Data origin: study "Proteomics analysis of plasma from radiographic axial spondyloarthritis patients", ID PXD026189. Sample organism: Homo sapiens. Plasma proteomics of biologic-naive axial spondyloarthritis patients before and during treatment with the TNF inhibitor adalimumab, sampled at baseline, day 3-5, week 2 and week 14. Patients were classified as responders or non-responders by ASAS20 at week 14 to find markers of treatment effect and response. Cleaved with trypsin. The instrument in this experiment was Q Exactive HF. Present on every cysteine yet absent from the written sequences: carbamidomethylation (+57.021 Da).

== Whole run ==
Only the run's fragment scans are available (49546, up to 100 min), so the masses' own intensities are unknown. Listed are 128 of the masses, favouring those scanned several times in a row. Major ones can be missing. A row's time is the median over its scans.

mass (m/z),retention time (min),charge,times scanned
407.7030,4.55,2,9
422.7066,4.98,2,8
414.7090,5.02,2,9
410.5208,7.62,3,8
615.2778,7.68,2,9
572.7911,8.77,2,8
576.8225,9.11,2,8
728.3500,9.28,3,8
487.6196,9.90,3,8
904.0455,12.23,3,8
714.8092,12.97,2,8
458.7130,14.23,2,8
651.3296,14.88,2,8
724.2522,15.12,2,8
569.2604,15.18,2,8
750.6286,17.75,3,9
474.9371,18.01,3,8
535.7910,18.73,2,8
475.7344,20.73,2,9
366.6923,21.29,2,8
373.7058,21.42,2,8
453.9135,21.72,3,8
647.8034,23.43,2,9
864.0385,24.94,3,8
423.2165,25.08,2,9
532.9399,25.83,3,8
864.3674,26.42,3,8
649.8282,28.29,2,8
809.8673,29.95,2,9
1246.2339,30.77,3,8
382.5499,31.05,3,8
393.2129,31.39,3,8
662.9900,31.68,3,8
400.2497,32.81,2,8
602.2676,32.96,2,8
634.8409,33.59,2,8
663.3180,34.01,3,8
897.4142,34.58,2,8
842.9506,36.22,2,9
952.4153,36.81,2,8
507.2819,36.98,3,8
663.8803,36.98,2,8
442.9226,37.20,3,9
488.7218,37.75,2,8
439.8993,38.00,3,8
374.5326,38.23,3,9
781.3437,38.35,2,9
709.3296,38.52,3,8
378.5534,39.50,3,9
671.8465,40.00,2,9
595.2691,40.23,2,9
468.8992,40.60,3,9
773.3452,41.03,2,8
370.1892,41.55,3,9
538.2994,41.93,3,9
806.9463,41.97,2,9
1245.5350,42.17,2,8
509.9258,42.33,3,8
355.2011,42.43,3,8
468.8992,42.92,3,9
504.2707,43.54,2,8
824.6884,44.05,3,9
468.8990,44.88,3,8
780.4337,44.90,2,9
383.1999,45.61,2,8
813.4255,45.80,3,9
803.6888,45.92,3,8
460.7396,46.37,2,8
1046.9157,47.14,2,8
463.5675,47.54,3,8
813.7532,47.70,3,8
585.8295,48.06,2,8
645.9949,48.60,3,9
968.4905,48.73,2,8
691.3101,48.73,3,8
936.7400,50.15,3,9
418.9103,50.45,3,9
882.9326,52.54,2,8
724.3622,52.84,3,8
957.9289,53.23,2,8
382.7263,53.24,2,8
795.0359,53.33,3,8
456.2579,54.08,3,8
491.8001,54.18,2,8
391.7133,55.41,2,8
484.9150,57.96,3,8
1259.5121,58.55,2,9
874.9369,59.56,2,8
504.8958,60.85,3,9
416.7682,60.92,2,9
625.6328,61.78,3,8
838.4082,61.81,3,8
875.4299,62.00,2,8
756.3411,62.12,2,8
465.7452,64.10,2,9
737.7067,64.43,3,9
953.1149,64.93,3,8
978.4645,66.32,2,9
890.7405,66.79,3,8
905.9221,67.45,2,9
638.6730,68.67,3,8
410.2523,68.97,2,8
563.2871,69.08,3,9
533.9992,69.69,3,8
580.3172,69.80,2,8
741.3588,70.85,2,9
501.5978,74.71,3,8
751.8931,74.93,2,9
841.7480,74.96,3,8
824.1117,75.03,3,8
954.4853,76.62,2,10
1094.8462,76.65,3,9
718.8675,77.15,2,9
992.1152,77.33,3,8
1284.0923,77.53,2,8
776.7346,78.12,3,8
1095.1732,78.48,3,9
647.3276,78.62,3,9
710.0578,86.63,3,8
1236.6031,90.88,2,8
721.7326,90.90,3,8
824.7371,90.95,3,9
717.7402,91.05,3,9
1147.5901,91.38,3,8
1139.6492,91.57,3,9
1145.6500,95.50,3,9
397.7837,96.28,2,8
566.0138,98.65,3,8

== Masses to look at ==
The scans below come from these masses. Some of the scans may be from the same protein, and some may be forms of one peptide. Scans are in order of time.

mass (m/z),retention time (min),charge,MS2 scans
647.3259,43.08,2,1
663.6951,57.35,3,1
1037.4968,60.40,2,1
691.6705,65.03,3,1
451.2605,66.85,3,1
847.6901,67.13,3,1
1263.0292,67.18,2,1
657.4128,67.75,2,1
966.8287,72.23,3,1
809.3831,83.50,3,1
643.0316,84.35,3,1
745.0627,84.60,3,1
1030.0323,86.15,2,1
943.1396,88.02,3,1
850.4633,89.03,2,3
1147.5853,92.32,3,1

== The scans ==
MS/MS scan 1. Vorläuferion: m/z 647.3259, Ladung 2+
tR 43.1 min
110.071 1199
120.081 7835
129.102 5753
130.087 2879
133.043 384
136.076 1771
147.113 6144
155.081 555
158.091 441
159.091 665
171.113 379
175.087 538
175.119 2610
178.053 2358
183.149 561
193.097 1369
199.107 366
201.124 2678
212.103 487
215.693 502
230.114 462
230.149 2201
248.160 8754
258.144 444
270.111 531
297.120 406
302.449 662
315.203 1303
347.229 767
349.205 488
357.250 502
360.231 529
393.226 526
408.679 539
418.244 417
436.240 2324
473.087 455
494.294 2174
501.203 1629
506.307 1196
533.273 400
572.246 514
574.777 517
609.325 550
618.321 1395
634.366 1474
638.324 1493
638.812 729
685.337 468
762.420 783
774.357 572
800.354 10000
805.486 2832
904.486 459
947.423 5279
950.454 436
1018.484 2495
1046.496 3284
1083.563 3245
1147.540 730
Matched peaks:
147.113	y1
248.160	y2
347.229	y3
494.294	y4
609.325	y5
501.203	b4
572.246	b5
800.354	b7
947.423	b8
1046.496	b9
1147.540	b10
129.102	y1-H2O
130.087	y1-NH3
230.149	y2-H2O
638.324	precursor-H2O^2+
638.812	precursor-NH3^2+
201.124	internal VT
120.081	F immonium
Rank 1: N[Deamidated]RNN[Deamidated]ALDFVTK - toss-up; or N[Deamidated]RN[Deamidated]NALDFVTK - long shot; or NRN[Deamidated]N[Deamidated]ALDFVTK - long shot
The peaks do not settle the modification site.

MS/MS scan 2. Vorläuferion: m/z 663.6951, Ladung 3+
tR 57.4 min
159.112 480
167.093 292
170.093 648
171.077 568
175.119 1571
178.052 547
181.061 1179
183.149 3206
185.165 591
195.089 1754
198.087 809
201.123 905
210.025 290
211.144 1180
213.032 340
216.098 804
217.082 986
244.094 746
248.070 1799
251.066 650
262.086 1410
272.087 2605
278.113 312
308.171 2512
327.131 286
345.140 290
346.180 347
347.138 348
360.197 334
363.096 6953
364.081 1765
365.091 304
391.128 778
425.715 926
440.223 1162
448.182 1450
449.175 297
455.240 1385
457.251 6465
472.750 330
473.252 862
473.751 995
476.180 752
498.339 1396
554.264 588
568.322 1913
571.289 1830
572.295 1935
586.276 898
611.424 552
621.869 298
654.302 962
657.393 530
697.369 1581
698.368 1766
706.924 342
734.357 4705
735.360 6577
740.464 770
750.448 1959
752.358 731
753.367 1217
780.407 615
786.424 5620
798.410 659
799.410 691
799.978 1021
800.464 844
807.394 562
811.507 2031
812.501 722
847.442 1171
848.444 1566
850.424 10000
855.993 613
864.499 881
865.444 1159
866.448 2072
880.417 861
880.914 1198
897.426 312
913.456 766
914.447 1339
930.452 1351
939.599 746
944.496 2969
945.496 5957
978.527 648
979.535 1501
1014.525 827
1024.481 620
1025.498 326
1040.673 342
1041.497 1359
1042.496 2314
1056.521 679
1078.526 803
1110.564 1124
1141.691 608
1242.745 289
Matched peaks:
175.119	y1
498.339	y4
611.424	y5
740.464	y6
811.507	y7
939.599	y8
1141.691	y10
1242.745	y11
621.869	y11^2+
657.393	y12^2+
706.924	y13^2+
750.448	y14^2+
799.978	y15^2+
864.499	y16^2+
262.086	b2
391.128	b3
855.993	y16-NH3^2+
198.087	b2-CH4SO
327.131	b3-CH4SO
Rank 1: NM[Oxidation]EVSVATTTKAQ[Deamidated]IPILR - very likely

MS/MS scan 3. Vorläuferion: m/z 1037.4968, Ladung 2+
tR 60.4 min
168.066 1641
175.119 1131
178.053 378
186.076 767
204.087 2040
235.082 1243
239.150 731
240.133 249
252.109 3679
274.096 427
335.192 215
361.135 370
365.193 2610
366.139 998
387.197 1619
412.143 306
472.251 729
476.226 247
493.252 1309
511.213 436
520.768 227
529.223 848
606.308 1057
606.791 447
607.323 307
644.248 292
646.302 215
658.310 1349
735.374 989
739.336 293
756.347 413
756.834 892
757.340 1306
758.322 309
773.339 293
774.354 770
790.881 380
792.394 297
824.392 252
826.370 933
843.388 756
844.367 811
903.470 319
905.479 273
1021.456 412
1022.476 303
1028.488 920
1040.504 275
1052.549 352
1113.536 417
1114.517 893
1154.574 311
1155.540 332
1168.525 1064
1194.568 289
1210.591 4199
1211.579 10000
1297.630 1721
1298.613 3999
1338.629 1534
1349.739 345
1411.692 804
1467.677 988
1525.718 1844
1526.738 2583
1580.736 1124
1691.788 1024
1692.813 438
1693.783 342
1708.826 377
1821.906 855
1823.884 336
Matched peaks:
335.192	y3
472.251	y4
658.310	y6
773.339	y7
1021.456	y9
1168.525	y10
1338.629	y12
1467.677	y13
1580.736	y14
790.881	y14^2+
1708.826	y15
1821.906	y16
252.109	b2
365.193	b3
493.252	b4
735.374	b6
792.394	b7
905.479	b8
1052.549	b9
1691.788	y15-NH3
235.082	b2-NH3
476.226	b4-NH3
1028.488	precursor-NH3^2+
Rank 1: NHLQLEGLFFTN[Deamidated]GEHTSK at M+1 - very likely

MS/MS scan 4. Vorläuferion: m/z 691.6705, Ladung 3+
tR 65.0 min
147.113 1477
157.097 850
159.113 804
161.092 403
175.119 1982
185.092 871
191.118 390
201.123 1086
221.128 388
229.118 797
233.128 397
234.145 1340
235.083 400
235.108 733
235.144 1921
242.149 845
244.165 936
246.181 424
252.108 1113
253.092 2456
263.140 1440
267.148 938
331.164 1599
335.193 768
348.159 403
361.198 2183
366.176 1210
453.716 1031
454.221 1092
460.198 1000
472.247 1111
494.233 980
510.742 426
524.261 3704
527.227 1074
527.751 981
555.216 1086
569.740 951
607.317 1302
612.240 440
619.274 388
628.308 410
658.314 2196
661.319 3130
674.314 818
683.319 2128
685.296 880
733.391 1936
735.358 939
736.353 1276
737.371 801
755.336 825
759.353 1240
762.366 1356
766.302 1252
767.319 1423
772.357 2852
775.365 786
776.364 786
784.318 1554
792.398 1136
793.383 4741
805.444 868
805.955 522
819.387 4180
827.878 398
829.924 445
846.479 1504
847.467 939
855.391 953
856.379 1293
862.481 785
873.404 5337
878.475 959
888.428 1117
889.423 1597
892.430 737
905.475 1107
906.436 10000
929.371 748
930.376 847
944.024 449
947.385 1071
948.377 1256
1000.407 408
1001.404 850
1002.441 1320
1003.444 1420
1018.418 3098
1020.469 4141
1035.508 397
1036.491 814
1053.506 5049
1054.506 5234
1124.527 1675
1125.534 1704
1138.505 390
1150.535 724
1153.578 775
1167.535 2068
Matched peaks:
147.113	y1
234.145	y2
335.193	y3
472.247	y4
658.314	y6
772.357	y7
873.404	y8
1020.469	y9
510.742	y9^2+
1167.535	y10
253.092	b2
366.176	b3
494.233	b4
607.317	b5
736.353	b6
793.383	b7
755.336	y7-NH3
855.391	y8-H2O
856.379	y8-NH3
1003.444	y9-NH3
235.083	b2-H2O
775.365	b7-H2O
776.364	b7-NH3
Rank 1: N[Deamidated]HLQLEGLFFTNGEHTSK - very likely

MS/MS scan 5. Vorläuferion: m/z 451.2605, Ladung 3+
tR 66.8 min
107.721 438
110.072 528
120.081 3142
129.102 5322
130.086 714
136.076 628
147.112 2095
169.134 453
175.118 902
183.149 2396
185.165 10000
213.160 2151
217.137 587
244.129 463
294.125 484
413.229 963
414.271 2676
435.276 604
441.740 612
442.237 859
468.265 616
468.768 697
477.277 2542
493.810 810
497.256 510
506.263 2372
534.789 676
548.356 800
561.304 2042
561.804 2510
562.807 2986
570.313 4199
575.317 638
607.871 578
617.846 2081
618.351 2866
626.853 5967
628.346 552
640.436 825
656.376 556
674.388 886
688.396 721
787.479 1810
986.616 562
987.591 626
Matched peaks: no assignments
Rank 1: unassigned

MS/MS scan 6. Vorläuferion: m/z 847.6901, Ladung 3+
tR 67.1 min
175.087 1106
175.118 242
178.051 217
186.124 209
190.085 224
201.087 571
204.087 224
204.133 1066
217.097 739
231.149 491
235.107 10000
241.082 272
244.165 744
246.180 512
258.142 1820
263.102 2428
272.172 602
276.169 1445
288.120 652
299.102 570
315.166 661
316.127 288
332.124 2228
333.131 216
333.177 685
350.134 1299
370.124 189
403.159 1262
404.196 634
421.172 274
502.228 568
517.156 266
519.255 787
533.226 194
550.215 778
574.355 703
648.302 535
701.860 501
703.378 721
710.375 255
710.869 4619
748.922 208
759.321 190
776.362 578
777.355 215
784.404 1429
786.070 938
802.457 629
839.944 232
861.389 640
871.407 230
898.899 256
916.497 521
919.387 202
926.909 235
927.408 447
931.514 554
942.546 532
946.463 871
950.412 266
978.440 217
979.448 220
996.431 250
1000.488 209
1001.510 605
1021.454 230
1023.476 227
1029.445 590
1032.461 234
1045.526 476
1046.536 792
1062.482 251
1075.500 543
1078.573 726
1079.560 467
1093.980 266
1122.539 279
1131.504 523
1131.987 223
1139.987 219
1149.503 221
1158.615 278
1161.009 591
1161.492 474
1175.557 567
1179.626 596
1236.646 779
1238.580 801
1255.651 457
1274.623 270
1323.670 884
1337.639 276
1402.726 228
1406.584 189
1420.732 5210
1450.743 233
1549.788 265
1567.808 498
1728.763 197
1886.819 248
Matched peaks: no assignments
Rank 1: unassigned

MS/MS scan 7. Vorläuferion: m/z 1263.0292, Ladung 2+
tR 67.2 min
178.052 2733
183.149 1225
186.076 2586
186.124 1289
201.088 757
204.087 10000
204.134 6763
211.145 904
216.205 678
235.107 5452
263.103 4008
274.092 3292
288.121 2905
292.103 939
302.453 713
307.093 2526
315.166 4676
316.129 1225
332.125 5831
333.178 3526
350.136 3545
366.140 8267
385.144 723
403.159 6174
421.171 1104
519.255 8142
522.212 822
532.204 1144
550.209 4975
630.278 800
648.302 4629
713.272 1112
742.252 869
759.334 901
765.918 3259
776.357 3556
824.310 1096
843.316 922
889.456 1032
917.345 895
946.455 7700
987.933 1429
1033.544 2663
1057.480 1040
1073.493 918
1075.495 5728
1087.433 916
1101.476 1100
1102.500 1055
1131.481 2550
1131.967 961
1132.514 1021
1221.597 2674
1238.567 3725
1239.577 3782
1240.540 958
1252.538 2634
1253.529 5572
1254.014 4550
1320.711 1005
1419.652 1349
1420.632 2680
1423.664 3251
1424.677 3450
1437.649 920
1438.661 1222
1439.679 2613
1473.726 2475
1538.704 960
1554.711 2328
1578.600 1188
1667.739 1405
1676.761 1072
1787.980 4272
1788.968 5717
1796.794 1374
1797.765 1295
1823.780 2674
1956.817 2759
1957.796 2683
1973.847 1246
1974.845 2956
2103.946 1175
Matched peaks: no assignments
Rank 1: unassigned

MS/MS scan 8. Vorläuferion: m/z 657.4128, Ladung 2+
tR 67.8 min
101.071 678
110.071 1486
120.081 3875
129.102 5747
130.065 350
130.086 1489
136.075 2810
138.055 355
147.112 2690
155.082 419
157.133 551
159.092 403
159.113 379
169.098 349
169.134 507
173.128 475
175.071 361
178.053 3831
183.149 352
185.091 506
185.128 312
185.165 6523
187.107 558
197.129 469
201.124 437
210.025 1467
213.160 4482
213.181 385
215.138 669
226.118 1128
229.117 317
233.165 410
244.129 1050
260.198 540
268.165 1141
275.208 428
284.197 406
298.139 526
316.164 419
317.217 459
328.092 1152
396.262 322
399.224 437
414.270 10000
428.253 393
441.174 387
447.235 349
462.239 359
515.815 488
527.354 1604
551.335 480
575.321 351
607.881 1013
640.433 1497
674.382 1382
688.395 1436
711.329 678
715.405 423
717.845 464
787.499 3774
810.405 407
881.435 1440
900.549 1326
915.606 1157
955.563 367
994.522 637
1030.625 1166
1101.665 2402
Matched peaks:
147.112	y1
260.198	y2
317.217	y3
414.270	y4
527.354	y5
640.433	y6
787.499	y7
915.606	y8
1030.625	y9
515.815	y9^2+
1101.665	y10
551.335	y10^2+
607.881	y11^2+
213.160	b2
284.197	b3
399.224	b4
674.382	b6
900.549	b8
129.102	y1-H2O
130.086	y1-NH3
396.262	y4-H2O
185.165	a2
155.082	internal PG
157.133	internal LA-CO
185.128	internal LA
244.129	internal DK
268.165	internal IPG
428.253	internal LADK
120.081	F immonium
Rank 1: VLADKFIIPGLK - near certain

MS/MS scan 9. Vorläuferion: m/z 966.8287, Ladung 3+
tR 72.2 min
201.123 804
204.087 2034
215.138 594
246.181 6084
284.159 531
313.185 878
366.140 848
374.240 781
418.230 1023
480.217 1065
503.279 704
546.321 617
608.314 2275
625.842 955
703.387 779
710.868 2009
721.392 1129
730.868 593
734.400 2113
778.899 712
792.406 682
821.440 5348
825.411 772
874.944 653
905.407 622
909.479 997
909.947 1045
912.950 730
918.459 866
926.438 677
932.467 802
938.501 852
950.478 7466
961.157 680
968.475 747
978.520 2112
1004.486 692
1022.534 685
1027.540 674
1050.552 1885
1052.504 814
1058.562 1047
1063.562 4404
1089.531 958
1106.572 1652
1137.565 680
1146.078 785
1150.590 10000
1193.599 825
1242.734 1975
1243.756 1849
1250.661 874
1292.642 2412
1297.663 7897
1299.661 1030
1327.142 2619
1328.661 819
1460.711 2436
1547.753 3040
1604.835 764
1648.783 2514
Matched peaks:
246.181	y2
418.230	y4
546.321	y5
734.400	y7
821.440	y8
950.478	y9
1063.562	y10
1150.590	y11
1297.663	y12
1460.711	y13
730.868	y13^2+
1547.753	y14
1648.783	y15
1089.531	y20^2+
1146.078	y21^2+
480.217	b5
608.314	b6
721.392	b7
1050.552	b10
1250.661	b12
625.842	b12^2+
874.944	b16^2+
918.459	b17^2+
1327.142	b25^2+
932.467	y9-H2O
1137.565	y21-NH3^2+
703.387	b7-H2O
710.868	b14-H2O^2+
792.406	b15-H2O^2+
909.947	b17-NH3^2+
961.157	precursor-NH3^3+
201.123	internal LS
215.138	internal LT
Rank 1: GAVDHKLSLESLTSYFSIESSTKGDVK - near certain

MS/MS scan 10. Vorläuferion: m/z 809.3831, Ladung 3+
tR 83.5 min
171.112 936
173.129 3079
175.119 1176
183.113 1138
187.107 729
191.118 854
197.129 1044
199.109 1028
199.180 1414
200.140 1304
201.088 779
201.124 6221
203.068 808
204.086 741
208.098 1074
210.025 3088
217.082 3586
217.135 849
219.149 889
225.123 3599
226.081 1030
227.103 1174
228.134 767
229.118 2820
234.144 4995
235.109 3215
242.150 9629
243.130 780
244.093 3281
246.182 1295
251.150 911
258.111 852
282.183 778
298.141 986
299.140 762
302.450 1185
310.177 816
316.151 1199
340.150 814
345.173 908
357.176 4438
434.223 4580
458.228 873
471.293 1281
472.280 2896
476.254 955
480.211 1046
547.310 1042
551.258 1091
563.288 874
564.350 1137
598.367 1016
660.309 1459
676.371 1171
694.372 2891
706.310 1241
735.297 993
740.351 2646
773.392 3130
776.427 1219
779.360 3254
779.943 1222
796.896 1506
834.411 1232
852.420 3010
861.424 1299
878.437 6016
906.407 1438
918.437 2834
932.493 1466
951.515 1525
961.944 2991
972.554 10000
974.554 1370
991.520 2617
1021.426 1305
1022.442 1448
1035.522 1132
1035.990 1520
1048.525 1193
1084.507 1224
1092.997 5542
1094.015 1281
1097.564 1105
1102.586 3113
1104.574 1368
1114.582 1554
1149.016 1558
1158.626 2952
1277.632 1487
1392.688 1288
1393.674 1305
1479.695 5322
Matched peaks:
234.144	y2
434.223	y4
547.310	y5
694.372	y6
951.515	y8
476.254	y8^2+
1114.582	y9
1277.632	y10
1392.688	y11
1479.695	y12
740.351	y12^2+
796.896	y13^2+
918.437	y15^2+
961.944	y16^2+
1092.997	y18^2+
242.150	b2
357.176	b3
706.310	b6
345.173	y3-H2O
676.371	y6-H2O
1097.564	y9-NH3
852.420	y14-NH3^2+
225.123	b2-NH3
340.150	b3-NH3
298.141	internal LSD-H2O
316.151	internal LSD
Rank 1: LQDFSDQLSDYYEKFIAESK - near certain

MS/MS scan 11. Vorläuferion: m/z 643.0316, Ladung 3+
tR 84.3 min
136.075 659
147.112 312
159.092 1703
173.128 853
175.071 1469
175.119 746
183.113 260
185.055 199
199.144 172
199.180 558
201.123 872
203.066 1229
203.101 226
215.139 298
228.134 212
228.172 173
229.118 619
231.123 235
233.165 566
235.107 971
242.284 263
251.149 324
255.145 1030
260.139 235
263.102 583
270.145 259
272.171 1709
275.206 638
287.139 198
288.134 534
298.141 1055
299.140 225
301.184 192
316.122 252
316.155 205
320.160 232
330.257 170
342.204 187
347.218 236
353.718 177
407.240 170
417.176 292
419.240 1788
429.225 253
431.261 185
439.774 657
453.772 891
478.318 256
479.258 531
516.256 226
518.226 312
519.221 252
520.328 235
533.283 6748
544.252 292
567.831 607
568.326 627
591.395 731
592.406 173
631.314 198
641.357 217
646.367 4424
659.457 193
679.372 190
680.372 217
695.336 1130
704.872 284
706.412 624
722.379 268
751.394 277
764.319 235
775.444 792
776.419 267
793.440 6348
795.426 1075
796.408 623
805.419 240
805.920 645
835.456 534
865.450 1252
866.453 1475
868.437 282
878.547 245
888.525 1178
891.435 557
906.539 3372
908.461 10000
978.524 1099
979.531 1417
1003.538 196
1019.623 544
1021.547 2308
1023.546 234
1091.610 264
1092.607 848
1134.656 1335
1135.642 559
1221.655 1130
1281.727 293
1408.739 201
Matched peaks:
175.119	y1
272.171	y2
419.240	y3
533.283	y4
646.367	y5
793.440	y6
908.461	y7
1021.547	y8
1221.655	y10
228.172	b2
478.318	b4
591.395	b5
706.412	b6
353.718	b6^2+
906.539	b8
453.772	b8^2+
1019.623	b9
1134.656	b10
567.831	b10^2+
1281.727	b11
641.357	b11^2+
255.145	y2-NH3
516.256	y4-NH3
891.435	y7-NH3
1003.538	y8-H2O
347.218	b3-H2O
775.444	b7-H2O
776.419	b7-NH3
888.525	b8-H2O
878.547	a8
173.128	internal SL-CO
175.071	internal DS-CO
183.113	internal SL-H2O
185.055	internal DS-H2O
201.123	internal SL
203.066	internal DS
228.134	internal LN
229.118	internal ID
235.107	internal DF-CO
251.149	internal HL
263.102	internal DF
342.204	internal LID
479.258	internal HLID
Rank 1: VKHLIDSLIDFLNFPR - near certain

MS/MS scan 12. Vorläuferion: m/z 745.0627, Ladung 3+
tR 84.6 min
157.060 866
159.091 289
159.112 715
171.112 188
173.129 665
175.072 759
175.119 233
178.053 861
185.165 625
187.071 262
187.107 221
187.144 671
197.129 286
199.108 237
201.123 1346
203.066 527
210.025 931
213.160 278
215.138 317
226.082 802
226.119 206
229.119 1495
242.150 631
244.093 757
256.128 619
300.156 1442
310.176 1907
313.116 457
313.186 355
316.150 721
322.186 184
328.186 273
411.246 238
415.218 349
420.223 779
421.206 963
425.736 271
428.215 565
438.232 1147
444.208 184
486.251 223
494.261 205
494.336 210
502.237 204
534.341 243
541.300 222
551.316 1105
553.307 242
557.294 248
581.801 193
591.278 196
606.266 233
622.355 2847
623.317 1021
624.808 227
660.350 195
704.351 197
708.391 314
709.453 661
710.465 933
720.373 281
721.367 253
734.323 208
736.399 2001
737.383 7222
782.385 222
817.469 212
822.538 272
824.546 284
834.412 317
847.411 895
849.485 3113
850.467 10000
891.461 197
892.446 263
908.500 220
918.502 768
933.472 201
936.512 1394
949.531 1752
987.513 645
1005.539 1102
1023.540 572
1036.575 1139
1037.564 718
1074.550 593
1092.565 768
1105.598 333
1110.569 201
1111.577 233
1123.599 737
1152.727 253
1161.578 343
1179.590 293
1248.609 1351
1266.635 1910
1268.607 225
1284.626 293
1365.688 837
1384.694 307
Matched peaks:
310.176	y2
438.232	y3
551.316	y4
622.355	y5
737.383	y6
850.467	y7
425.736	y7^2+
949.531	y8
1036.575	y9
1123.599	y10
1384.694	y13
203.066	b2
316.150	b3
415.218	b4
486.251	b5
623.317	b6
736.399	b7
849.485	b8
936.512	b9
1023.540	b10
1110.569	b11
1284.626	b13
420.223	y3-H2O
421.206	y3-NH3
1105.598	y10-H2O
918.502	b9-H2O
1005.539	b10-H2O
1092.565	b11-H2O
1179.590	b12-H2O
1266.635	b13-H2O
1365.688	b14-H2O
175.072	a2
159.112	internal SV-CO
171.112	internal VA
173.129	internal LS-CO
185.165	internal IV-CO
187.071	internal DA
187.107	internal SV
201.123	internal LS
213.160	internal IV
229.119	internal DI
242.150	internal LQ
300.156	internal IDA
313.186	internal ALQ
322.186	internal AHL
328.186	internal DIV
428.215	internal DALQ
1111.577	b11 M+1
Rank 1: SDIVAHLLSSSSSVIDALQYK - near certain

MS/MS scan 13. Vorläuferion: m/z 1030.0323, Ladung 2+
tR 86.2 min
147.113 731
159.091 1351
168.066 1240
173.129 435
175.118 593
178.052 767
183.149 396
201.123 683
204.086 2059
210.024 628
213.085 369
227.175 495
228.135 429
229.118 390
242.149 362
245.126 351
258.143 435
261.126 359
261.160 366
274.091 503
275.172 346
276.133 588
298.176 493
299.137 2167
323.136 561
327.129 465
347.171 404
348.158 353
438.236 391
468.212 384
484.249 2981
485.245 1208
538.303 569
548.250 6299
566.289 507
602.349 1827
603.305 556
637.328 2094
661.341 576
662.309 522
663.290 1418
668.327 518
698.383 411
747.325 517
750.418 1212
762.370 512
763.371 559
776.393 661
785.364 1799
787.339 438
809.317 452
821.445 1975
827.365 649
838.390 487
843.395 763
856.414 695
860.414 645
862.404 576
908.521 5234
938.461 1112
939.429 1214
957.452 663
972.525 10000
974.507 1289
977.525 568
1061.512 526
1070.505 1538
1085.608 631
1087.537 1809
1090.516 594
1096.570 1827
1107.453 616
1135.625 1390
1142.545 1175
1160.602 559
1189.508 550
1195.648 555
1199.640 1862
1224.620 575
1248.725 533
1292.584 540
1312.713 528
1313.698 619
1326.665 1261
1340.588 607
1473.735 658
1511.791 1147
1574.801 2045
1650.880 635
Matched peaks:
175.118	y1
548.250	y4
661.341	y5
762.370	y6
972.525	y8
1085.608	y9
1199.640	y10
1312.713	y11
1574.801	y13
485.245	b5
747.325	b7
860.414	b8
1087.537	b10
1511.791	b14
484.249	y4-CH4SO
698.383	y6-CH4SO
908.521	y8-CH4SO
1248.725	y11-CH4SO
468.212	b5-NH3
843.395	b8-NH3
1070.505	b10-NH3
Rank 1: GEANLDFLNIPLTIPEM[Oxidation]R - very likely

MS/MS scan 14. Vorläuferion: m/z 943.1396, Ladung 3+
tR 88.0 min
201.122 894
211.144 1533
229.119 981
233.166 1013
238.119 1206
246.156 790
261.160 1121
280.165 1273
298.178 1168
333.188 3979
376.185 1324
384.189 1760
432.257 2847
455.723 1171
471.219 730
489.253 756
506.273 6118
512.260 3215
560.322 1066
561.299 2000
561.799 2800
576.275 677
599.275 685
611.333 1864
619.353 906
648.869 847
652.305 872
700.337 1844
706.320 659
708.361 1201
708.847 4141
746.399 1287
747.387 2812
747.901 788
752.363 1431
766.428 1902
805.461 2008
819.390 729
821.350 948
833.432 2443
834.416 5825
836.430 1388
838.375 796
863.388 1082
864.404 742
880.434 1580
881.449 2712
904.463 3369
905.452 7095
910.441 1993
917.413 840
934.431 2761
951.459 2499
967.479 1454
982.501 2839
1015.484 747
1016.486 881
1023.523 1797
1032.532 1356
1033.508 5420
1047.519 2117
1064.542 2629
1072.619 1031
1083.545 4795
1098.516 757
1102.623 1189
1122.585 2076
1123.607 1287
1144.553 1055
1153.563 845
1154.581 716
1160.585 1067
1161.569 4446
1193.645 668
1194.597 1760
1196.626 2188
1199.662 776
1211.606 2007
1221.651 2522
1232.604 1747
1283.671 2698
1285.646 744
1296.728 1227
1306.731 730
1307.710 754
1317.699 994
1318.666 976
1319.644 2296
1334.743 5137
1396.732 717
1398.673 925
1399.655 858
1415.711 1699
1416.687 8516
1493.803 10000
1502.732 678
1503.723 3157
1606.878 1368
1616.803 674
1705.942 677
Matched peaks:
246.156	y2
333.188	y3
432.257	y4
561.299	y5
747.387	y6
834.416	y7
905.452	y8
1033.508	y9
1161.569	y10
1232.604	y11
1319.644	y12
1416.687	y13
708.847	y13^2+
1503.723	y14
752.363	y14^2+
1616.803	y15
229.119	b2
376.185	b3
951.459	b8
1064.542	b9
1211.606	b10
1016.486	y9-NH3
1144.553	y10-NH3
1398.673	y13-H2O
1399.655	y13-NH3
700.337	b6-NH3
863.388	b7-NH3
934.431	b8-NH3
1047.519	b9-NH3
1194.597	b10-NH3
201.122	a2
233.166	internal FL-CO
261.160	internal FL
280.165	internal LSP-H2O
298.178	internal LSP
384.189	internal PSAQ
Rank 1: IDFLNNYALFLSPSAQQASWQ[Deamidated]VSAR - near certain

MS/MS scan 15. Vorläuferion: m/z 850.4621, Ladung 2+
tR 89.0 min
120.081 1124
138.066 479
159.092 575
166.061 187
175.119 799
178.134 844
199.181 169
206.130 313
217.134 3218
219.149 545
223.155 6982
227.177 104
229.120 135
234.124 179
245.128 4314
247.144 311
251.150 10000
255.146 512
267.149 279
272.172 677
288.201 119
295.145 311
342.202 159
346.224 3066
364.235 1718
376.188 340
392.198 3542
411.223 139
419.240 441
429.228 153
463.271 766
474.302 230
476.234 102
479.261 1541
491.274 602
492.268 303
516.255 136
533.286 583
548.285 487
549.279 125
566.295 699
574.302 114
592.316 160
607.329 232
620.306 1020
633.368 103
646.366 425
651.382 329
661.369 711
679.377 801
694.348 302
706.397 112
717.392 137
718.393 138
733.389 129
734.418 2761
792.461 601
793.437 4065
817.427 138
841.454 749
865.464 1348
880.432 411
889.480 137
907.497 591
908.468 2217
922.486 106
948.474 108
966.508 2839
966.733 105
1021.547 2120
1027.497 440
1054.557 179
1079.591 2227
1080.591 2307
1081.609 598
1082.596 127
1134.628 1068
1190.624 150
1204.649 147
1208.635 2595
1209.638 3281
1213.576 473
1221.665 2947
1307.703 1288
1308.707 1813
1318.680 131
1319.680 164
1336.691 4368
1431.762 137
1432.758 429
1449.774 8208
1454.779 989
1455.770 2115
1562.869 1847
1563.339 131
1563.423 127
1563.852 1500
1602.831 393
Compared with scan 11, this peptide measures about 227.16 Da lighter. Recurring here: scan 11's y2, y3, y4, y5, y6, y7, y8 and y10. Moved by the same mass: that scan's b4 to 251.150 (b2 here), b5 to 364.235 (b3 here), b6 to 479.261 (b4 here), b8 to 679.377 (b6 here), b9 to 792.461 (b7 here).
Matched peaks:
175.119	y1
272.172	y2
419.240	y3
533.286	y4
646.366	y5
793.437	y6
908.468	y7
1021.547	y8
1134.628	y9
1221.665	y10
1336.691	y11
1449.774	y12
1562.869	y13
251.150	b2
364.235	b3
479.261	b4
566.295	b5
679.377	b6
792.461	b7
1054.557	b9
255.146	y2-NH3
516.255	y4-NH3
1318.680	y11-H2O
1431.762	y12-H2O
1432.758	y12-NH3
346.224	b3-H2O
548.285	b5-H2O
661.369	b6-H2O
889.480	b8-H2O
223.155	a2
651.382	a6
841.454	precursor-H2O^2+
199.181	internal LI-CO
217.134	internal FP-CO
227.177	internal LI
229.120	internal ID
245.128	internal FP
342.202	internal LID
376.188	internal IDF
120.081	F immonium
1319.680	y11-H2O M+1
Rank 1: HLIDSLIDFLNFPR - near certain

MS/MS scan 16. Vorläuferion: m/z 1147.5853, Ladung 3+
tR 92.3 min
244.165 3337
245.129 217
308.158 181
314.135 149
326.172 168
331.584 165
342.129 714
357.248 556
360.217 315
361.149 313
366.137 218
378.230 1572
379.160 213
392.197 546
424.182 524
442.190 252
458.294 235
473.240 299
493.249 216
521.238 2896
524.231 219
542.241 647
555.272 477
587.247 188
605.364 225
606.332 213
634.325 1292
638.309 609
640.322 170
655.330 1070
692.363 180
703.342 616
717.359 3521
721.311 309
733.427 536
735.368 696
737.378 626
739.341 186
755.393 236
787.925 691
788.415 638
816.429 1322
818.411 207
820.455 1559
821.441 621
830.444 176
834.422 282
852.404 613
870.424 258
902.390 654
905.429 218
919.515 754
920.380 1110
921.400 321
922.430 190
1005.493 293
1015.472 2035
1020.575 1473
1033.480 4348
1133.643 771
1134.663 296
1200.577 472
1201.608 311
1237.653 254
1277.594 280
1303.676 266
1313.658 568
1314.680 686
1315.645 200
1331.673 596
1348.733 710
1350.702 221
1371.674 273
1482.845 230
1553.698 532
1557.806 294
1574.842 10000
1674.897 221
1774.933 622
Matched peaks:
244.165	y2
357.248	y3
458.294	y4
605.364	y5
733.427	y6
820.455	y7
919.515	y8
1020.575	y9
1133.643	y10
1348.733	y12
1574.842	y14
787.925	y14^2+
1774.933	y16
379.160	b3
1033.480	b9
1277.594	b11
1553.698	b13
1557.806	y14-NH3
361.149	b3-H2O
587.247	b5-H2O
902.390	b8-H2O
1015.472	b9-H2O
245.129	internal PF
308.158	internal VPE-H2O
314.135	internal PES
326.172	internal VPE
342.129	internal PED
392.197	internal PFF
424.182	internal FFE
442.190	internal SQPE
521.238	internal PFFE
542.241	internal PEDSL
555.272	internal PESQL
634.325	internal PFFEI
655.330	internal PEDSLI
735.368	internal PFFEIT
Rank 1: YSQPEDSLIPFFEITVPESQLTVSQFTLPK - near certain

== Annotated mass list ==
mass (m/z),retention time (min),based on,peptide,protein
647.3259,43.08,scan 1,N[Deamidated]RNN[Deamidated]ALDFVTK (site uncertain),APOB
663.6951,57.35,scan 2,NM[Oxidation]EVSVATTTKAQ[Deamidated]IPILR,APOB
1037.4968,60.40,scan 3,NHLQLEGLFFTN[Deamidated]GEHTSK at M+1,APOB
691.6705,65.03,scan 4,N[Deamidated]HLQLEGLFFTNGEHTSK,APOB
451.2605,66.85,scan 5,not assigned,-
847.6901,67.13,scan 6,not assigned,-
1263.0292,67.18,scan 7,not assigned,-
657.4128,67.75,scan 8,VLADKFIIPGLK,APOB
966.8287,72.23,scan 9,GAVDHKLSLESLTSYFSIESSTKGDVK,APOB
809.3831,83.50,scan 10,LQDFSDQLSDYYEKFIAESK,APOB
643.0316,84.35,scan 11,VKHLIDSLIDFLNFPR,APOB
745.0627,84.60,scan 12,SDIVAHLLSSSSSVIDALQYK,APOB
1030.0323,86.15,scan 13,GEANLDFLNIPLTIPEM[Oxidation]R,APOB
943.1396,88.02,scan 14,IDFLNNYALFLSPSAQQASWQ[Deamidated]VSAR,APOB
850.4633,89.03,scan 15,HLIDSLIDFLNFPR,APOB
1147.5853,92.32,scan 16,YSQPEDSLIPFFEITVPESQLTVSQFTLPK,APOB

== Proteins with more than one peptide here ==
- Scans 1, 2, 3, 4, 8, 9, 10, 11, 12, 13, 14, 15 and 16: 12 peptides of Apolipoprotein B-100 (APOB, P04114). These scans cover residues 3068-3092, 3119-3136, 3211-3221, 3360-3380, 3420-3437, 3475-3501, 3569-3586, 3725-3736, 3800-3829, 4186-4201 and 4499-4518 of its 4563 residues.